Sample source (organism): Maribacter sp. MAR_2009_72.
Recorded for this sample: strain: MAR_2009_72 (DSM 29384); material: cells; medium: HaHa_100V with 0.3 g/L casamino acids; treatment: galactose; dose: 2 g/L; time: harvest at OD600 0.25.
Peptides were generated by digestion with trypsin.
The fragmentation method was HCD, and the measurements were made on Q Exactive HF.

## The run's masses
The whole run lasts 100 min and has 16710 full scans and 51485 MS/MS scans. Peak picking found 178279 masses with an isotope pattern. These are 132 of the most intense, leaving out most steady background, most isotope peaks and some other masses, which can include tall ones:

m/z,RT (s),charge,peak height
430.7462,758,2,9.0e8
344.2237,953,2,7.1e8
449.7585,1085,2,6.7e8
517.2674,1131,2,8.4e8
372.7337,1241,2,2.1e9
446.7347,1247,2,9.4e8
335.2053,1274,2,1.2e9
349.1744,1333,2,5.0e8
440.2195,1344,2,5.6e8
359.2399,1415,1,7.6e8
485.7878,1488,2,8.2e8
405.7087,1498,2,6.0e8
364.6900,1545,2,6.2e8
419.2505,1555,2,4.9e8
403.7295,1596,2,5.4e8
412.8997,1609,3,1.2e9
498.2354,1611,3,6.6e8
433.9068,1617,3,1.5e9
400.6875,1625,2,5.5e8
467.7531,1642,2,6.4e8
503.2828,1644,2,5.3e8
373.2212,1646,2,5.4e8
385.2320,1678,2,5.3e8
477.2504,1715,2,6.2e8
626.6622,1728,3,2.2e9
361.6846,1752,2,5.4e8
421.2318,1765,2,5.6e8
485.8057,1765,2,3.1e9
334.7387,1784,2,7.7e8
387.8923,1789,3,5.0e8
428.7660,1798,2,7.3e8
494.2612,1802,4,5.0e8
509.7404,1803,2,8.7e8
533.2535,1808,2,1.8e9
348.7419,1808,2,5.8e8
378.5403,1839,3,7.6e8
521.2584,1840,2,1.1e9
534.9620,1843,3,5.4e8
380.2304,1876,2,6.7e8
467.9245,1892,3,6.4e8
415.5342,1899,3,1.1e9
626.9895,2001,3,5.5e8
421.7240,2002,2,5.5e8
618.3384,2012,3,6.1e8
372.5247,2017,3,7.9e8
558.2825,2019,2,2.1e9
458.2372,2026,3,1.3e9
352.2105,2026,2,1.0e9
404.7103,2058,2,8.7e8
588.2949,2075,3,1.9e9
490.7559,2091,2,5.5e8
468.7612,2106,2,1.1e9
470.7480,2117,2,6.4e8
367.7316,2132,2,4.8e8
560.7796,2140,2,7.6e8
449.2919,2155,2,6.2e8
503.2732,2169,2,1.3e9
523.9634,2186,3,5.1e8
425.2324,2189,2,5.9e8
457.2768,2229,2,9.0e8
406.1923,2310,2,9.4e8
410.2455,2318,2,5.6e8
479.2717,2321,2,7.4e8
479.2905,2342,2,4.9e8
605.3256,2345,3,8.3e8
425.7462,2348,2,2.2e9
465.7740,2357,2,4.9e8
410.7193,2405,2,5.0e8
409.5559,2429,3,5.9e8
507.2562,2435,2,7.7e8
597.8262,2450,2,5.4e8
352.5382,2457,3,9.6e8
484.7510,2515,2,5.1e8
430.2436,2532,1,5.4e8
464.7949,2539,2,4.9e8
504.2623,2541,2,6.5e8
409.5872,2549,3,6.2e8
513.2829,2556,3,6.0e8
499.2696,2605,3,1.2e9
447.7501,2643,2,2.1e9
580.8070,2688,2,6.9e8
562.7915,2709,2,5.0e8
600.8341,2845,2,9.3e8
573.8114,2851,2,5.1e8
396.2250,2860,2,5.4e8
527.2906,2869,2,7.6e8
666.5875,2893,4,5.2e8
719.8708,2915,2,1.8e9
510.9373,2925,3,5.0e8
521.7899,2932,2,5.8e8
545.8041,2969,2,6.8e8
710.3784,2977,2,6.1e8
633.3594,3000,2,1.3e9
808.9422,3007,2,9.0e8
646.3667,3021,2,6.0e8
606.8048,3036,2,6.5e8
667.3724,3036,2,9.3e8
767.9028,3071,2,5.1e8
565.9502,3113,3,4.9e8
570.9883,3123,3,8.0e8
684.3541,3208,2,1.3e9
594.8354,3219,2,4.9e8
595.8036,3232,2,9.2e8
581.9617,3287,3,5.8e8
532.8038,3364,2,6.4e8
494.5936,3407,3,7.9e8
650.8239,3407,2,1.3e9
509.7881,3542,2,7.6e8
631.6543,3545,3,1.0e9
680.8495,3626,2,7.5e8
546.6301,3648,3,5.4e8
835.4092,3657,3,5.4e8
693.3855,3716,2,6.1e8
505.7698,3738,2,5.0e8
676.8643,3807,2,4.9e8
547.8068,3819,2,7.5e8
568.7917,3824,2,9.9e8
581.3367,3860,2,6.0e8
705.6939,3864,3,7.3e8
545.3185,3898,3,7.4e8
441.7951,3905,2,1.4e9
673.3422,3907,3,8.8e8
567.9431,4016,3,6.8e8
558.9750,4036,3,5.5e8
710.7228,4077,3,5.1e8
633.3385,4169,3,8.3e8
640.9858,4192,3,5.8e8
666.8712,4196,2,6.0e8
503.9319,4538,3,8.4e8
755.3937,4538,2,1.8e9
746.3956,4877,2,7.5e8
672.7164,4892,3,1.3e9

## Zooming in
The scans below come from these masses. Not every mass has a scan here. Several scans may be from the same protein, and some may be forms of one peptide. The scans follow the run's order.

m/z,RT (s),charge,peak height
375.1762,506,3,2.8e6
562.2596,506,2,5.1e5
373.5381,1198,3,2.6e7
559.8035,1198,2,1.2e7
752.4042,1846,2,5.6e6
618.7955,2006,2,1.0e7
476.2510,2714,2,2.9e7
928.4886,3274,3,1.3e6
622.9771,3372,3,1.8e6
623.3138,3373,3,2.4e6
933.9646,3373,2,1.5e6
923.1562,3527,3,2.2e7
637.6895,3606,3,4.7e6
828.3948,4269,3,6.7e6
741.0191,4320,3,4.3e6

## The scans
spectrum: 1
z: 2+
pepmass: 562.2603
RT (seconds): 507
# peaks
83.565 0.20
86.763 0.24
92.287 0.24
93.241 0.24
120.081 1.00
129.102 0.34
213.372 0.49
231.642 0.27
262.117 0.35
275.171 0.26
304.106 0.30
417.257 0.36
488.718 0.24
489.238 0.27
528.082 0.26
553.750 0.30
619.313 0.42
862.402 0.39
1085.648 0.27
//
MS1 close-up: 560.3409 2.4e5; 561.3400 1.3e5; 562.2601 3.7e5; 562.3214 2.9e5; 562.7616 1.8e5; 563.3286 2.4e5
Fragment assignments: 417.257 = y3, 619.313 = y5, 862.402 = y7, 488.718 = y8 2+, 262.117 = b2, 553.750 = prec-NH3 2+, 120.081 = imm. F
Best candidate: FNNESDKNR
Probability: 99%

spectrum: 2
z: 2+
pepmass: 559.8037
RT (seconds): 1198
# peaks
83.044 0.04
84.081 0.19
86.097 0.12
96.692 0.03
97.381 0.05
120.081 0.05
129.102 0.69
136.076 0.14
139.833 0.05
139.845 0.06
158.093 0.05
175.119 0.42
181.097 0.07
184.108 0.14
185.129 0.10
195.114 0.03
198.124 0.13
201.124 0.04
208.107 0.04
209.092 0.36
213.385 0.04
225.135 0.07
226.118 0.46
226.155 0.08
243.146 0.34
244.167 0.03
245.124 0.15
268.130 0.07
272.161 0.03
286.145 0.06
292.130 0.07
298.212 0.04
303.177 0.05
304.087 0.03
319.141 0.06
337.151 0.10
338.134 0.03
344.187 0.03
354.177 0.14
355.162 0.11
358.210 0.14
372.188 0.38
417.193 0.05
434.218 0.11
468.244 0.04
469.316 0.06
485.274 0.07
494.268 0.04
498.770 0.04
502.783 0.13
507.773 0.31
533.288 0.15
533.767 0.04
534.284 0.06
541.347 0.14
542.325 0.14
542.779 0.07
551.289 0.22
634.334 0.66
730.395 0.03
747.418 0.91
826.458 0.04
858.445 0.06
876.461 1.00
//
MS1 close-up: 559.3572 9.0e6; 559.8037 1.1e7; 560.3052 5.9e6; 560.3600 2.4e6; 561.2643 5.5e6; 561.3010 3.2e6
Fragment assignments: 175.119 = y1, 303.177 = y2, 434.218 = y3, 533.288 = y4, 634.334 = y5, 747.418 = y6, 876.461 = y7, 502.783 = y8 2+, 243.146 = b2, 372.188 = b3, 485.274 = b4, 158.093 = y1-NH3, 417.193 = y3-NH3, 730.395 = y6-NH3, 858.445 = y7-H2O, 494.268 = y8-NH3 2+, 225.135 = b2-H2O, 226.118 = b2-NH3, 354.177 = b3-H2O, 355.162 = b3-NH3, 468.244 = b4-NH3, 551.289 = prec-NH3 2+, 201.124 = TV internal, 84.081 = imm. K-NH3, 86.097 = imm. L/I
Best candidate: NKEITVMQR
Probability: 99%

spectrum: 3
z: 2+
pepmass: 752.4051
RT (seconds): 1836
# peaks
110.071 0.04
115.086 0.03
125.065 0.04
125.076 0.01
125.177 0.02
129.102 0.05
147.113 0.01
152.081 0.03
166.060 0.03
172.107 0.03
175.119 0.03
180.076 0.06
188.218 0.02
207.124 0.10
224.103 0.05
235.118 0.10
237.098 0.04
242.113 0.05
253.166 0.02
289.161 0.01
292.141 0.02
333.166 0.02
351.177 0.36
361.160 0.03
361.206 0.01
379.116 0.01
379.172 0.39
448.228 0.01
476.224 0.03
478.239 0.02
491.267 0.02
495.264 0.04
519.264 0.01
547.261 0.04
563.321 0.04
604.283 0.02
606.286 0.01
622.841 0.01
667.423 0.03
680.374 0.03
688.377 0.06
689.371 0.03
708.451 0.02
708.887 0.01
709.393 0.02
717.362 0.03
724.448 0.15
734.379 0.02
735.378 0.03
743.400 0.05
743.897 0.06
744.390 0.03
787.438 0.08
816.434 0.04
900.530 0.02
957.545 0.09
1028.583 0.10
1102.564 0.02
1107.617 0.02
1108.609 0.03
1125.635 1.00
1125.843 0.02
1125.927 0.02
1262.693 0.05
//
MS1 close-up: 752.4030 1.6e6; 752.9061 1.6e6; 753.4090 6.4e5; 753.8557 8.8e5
Fragment assignments: 175.119 = y1, 289.161 = y2, 688.377 = y6, 787.438 = y7, 900.530 = y8, 957.545 = y9, 1028.583 = y10, 1125.635 = y11, 563.321 = y11 2+, 1262.693 = y12, 680.374 = y13 2+, 708.887 = y14 2+, 242.113 = b3, 379.172 = b4, 476.224 = b5, 547.261 = b6, 604.283 = b7, 717.362 = b8, 816.434 = b9, 1102.564 = b12, 1107.617 = y11-H2O, 1108.609 = y11-NH3, 622.841 = y12-H2O 2+, 224.103 = b3-H2O, 361.160 = b4-H2O, 351.177 = a4, 448.228 = a5, 519.264 = a6, 689.371 = a8, 743.400 = prec-H2O 2+, 743.897 = prec-NH3 2+, 207.124 = PH-CO internal, 235.118 = PH internal, 292.141 = GPH internal, 110.071 = imm. H, 709.393 = y14 2+ isotope
Best candidate: SGPHPAGLVGTQINR
Probability: 99%

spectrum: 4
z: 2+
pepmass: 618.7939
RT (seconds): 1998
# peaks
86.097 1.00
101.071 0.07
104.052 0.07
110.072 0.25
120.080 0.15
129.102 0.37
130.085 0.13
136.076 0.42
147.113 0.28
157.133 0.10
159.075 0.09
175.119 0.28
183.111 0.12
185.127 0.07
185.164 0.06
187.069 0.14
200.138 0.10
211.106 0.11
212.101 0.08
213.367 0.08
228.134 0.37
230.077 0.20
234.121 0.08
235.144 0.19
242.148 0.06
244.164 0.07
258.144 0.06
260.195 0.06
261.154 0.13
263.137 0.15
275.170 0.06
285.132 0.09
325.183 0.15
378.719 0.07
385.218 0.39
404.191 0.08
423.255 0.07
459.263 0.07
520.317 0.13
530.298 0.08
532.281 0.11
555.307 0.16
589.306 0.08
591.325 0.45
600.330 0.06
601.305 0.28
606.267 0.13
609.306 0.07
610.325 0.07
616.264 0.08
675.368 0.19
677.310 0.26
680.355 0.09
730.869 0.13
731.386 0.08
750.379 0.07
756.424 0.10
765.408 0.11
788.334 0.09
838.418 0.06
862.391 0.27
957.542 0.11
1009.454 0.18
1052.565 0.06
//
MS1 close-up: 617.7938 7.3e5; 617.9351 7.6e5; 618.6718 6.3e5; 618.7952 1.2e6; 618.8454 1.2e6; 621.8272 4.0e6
Fragment assignments: 147.113 = y1, 261.154 = y3, 606.267 = y6, 677.310 = y7, 862.391 = y9, 1009.454 = y10, 228.134 = b2, 129.102 = y1-H2O, 130.085 = y1-NH3, 788.334 = y8-NH3, 211.106 = b2-NH3, 200.138 = a2, 230.077 = DGG internal, 404.191 = FGQA internal, 86.097 = imm. L/I, 101.071 = imm. Q, 120.080 = imm. F
Best candidate: INFGQATEDGGK
Probability: 99%

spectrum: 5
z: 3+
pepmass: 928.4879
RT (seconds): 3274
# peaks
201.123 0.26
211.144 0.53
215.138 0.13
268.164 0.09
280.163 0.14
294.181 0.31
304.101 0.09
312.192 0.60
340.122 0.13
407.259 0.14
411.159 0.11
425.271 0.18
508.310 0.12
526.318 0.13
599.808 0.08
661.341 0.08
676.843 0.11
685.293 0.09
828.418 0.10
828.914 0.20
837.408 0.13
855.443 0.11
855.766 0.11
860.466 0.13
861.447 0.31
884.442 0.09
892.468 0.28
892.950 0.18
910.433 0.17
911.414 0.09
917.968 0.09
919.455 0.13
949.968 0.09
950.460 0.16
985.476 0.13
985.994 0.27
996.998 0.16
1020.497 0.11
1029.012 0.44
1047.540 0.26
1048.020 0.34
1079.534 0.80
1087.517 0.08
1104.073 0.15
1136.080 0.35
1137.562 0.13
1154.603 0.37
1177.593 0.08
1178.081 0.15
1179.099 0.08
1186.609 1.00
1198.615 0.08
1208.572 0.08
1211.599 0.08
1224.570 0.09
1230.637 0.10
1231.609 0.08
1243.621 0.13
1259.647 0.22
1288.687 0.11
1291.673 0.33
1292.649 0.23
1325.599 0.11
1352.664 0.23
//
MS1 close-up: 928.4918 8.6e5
Fragment assignments: 661.341 = y6, 1198.615 = y11, 599.808 = y11 2+, 1352.664 = y13, 676.843 = y13 2+, 828.418 = y15 2+, 892.468 = y16 2+, 949.968 = y17 2+, 985.476 = y18 2+, 1029.012 = y19 2+, 1079.534 = y20 2+, 1136.080 = y21 2+, 1186.609 = y22 2+, 1291.673 = y24 2+, 861.447 = y24 3+, 201.123 = b2, 1288.687 = y13-CH4SO, 860.466 = y16-CH4SO 2+, 1020.497 = y19-NH3 2+, 1047.540 = y20-CH4SO 2+, 1104.073 = y21-CH4SO 2+, 1154.603 = y22-CH4SO 2+, 1177.593 = y22-H2O 2+, 1178.081 = y22-NH3 2+, 280.163 = b3-H2O, 294.181 = TPI-H2O internal, 312.192 = TPI internal, 828.914 = y15 2+ isotope
Best candidate: VTPITLTSADQFRPGPPPM[Oxidation]VGSEQLK with an M+1 precursor
Probability: 90%

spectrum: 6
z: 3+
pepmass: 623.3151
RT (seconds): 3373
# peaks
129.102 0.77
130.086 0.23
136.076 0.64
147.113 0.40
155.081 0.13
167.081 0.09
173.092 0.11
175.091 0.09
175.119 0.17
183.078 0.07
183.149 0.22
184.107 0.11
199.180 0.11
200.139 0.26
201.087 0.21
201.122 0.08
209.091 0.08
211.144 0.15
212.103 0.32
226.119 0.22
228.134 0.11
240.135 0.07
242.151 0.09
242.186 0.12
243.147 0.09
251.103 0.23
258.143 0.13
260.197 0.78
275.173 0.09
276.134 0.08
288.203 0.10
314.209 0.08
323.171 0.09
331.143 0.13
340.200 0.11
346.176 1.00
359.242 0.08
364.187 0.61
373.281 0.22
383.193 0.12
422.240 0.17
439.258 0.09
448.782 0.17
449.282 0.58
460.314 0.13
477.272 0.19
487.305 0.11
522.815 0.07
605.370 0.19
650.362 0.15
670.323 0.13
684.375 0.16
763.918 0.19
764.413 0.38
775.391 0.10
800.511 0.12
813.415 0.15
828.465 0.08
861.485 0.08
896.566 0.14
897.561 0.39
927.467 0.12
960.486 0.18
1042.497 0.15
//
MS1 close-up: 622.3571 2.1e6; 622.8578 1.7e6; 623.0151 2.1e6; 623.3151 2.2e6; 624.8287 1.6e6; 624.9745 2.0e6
Fragment assignments: 175.119 = y1, 359.242 = y3, 487.305 = y4, 650.362 = y5, 764.413 = y6, 927.467 = y7, 1042.497 = y8, 331.143 = b3, 175.091 = a2, 136.076 = imm. Y
Best candidate: AMQLNPGLDYNYQLAR with an M+1 precursor
Probability: 95%

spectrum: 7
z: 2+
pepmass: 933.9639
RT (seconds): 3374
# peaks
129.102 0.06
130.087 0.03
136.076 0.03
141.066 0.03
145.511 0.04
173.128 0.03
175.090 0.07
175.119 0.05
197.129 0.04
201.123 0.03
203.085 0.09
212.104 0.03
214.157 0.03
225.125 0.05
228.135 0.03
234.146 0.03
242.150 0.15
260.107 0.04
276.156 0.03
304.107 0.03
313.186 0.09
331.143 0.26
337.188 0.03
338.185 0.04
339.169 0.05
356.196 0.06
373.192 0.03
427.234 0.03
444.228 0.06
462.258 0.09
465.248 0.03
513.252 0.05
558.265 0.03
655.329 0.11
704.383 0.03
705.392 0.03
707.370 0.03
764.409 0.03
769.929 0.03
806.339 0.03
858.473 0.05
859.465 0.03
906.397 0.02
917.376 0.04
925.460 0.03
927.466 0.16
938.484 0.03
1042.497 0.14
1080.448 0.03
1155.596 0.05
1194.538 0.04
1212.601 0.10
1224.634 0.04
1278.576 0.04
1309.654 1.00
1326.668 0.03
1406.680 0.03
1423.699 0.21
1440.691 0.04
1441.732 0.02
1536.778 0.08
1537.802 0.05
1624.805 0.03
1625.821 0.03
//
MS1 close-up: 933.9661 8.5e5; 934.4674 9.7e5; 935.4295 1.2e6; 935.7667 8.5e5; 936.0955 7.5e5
Fragment assignments: 175.119 = y1, 764.409 = y6, 927.466 = y7, 1042.497 = y8, 1212.601 = y10, 1309.654 = y11, 1423.699 = y12, 1536.778 = y13, 203.085 = b2, 331.143 = b3, 444.228 = b4, 558.265 = b5, 655.329 = b6, 1406.680 = y12-NH3, 175.090 = a2, 212.104 = NP internal, 214.157 = QL-CO internal, 228.135 = LN internal, 242.150 = QL internal, 260.107 = MQ internal, 313.186 = QLA internal, 373.192 = MQL internal, 136.076 = imm. Y
Best candidate: AMQLNPGLDYNYQLAR
Probability: 99%

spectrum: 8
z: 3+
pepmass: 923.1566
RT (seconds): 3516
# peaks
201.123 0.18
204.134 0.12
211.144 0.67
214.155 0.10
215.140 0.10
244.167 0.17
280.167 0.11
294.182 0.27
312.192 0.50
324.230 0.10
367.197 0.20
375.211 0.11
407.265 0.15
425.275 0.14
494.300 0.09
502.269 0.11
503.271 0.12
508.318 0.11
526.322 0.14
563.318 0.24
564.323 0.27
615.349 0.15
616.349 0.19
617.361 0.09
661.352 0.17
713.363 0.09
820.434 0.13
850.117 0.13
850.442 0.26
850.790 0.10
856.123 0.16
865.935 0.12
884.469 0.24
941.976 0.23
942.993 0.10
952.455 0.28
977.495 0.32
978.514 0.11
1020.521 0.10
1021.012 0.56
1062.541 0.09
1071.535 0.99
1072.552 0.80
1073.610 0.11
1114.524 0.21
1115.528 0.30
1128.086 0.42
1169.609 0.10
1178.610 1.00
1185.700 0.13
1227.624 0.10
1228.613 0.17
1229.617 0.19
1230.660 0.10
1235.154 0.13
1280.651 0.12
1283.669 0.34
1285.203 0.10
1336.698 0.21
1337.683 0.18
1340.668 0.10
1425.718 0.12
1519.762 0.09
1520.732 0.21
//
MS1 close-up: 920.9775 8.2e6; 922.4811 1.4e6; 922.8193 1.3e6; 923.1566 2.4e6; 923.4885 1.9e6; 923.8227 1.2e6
Fragment assignments: 661.352 = y6, 1336.698 = y13, 820.434 = y15 2+, 884.469 = y16 2+, 941.976 = y17 2+, 977.495 = y18 2+, 1021.012 = y19 2+, 1071.535 = y20 2+, 1128.086 = y21 2+, 1178.610 = y22 2+, 1235.154 = y23 2+, 1283.669 = y24 2+, 201.123 = b2, 1062.541 = y20-H2O 2+, 280.167 = b3-H2O, 494.300 = b5-H2O, 294.182 = TPI-H2O internal, 312.192 = TPI internal, 425.275 = PITL internal, 526.322 = PITLT internal
Best candidate: VTPITLTSADQFRPGPPPMVGSEQLK with an M+1 precursor
Probability: 90%

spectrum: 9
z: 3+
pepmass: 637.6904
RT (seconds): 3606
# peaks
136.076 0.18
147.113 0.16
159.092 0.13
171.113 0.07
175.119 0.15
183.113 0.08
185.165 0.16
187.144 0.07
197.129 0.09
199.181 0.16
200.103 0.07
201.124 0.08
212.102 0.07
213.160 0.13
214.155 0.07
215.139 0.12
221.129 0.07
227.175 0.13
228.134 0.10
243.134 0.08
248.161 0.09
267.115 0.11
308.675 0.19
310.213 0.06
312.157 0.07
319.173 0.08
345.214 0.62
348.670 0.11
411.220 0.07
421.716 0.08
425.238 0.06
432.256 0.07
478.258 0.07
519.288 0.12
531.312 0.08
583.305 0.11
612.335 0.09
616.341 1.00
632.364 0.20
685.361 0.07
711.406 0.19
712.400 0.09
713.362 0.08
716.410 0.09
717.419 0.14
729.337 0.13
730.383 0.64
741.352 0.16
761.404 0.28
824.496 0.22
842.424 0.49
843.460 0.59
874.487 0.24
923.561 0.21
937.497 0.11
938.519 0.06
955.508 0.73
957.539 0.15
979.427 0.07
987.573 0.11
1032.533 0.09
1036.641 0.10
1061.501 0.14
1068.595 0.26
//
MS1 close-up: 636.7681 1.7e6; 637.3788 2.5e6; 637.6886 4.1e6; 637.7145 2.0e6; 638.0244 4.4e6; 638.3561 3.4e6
Fragment assignments: 175.119 = y1, 319.173 = y3, 432.256 = y4, 519.288 = y5, 616.341 = y6, 308.675 = y6 2+, 730.383 = y7, 843.460 = y8, 729.337 = b7, 842.424 = b8, 421.716 = b8 2+, 955.508 = b9, 478.258 = b9 2+, 1068.595 = b10, 713.362 = y7-NH3, 937.497 = b9-H2O, 171.113 = LG internal, 183.113 = SL-H2O internal, 199.181 = LL-CO internal, 201.124 = SL internal, 212.102 = NP internal, 227.175 = LL internal, 228.134 = LN internal
Best candidate: ATDKPTDLLILNPSLGSR
Probability: 99%

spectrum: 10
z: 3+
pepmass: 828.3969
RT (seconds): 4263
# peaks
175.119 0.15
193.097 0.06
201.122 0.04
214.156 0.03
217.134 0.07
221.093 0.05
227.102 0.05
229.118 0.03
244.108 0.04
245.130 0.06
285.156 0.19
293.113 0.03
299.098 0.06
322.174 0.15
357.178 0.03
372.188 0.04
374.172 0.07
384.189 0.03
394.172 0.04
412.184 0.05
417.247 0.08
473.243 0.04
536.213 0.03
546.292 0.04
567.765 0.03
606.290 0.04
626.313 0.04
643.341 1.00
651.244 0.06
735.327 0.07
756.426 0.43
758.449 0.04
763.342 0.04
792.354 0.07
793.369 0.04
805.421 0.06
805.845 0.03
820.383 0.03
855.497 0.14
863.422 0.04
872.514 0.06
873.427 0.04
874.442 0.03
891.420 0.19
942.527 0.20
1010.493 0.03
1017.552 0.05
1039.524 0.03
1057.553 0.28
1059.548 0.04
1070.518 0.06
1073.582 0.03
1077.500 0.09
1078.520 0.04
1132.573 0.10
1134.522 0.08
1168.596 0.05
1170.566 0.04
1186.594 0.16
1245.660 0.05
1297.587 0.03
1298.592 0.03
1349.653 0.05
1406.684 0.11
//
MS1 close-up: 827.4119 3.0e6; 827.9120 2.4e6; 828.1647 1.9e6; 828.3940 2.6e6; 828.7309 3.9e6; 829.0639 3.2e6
Fragment assignments: 175.119 = y1, 417.247 = y3, 546.292 = y4, 643.341 = y5, 322.174 = y5 2+, 756.426 = y6, 855.497 = y7, 942.527 = y8, 1057.553 = y9, 1186.594 = y10, 1349.653 = y11, 1406.684 = y12, 372.188 = b4, 606.290 = b6, 735.327 = b7, 792.354 = b8, 891.420 = b9, 1077.500 = b10, 1134.522 = b11, 567.765 = b11 2+, 1297.587 = b12, 626.313 = y5-NH3, 1168.596 = y10-H2O, 805.845 = b15-H2O 2+, 863.422 = a9, 193.097 = GY-CO internal, 221.093 = GY internal, 227.102 = PE internal, 244.108 = WG internal, 293.113 = YE internal, 536.213 = WGYE internal, 1298.592 = b12 isotope
Best candidate: AGKDSFEGVWGYEDSVIPELER
Probability: 99%

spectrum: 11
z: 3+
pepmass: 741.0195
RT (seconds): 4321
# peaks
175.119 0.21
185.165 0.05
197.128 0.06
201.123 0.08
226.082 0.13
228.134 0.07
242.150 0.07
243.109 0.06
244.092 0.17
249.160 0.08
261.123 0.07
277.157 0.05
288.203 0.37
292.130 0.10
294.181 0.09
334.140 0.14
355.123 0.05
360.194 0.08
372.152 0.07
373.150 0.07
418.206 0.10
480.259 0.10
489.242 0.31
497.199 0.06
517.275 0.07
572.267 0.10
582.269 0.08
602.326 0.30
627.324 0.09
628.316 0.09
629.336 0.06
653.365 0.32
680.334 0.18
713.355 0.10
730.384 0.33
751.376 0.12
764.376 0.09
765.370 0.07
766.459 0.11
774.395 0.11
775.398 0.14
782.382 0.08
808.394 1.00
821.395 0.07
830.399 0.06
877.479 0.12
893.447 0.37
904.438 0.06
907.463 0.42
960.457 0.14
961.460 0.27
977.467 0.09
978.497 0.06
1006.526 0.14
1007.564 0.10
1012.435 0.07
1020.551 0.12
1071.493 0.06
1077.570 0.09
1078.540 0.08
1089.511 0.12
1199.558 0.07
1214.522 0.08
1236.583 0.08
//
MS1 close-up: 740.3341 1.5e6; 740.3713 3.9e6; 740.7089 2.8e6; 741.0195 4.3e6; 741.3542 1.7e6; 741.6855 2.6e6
Fragment assignments: 175.119 = y1, 418.206 = y3, 489.242 = y4, 602.326 = y5, 730.384 = y6, 893.447 = y7, 1006.526 = y8, 1077.570 = y9, 228.134 = b3, 1012.435 = b11, 1214.522 = b13, 713.355 = y6-NH3
Best candidate: AVGFTGSYN[Deamidated]GGMALYQLANER with an M+1 precursor
Probability: 90%

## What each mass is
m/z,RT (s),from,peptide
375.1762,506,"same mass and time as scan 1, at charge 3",FNNESDKNR
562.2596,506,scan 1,FNNESDKNR
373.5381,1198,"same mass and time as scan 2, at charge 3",NKEITVMQR
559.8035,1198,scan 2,NKEITVMQR
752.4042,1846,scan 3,SGPHPAGLVGTQINR
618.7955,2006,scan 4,INFGQATEDGGK
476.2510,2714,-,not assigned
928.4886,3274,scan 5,VTPITLTSADQFRPGPPPM[Oxidation]VGSEQLK with an M+1 precursor
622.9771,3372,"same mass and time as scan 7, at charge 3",AMQLNPGLDYNYQLAR
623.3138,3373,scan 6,AMQLNPGLDYNYQLAR with an M+1 precursor
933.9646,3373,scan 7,AMQLNPGLDYNYQLAR
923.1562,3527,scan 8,VTPITLTSADQFRPGPPPMVGSEQLK with an M+1 precursor
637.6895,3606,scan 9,ATDKPTDLLILNPSLGSR
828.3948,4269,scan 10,AGKDSFEGVWGYEDSVIPELER
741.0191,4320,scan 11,AVGFTGSYN[Deamidated]GGMALYQLANER with an M+1 precursor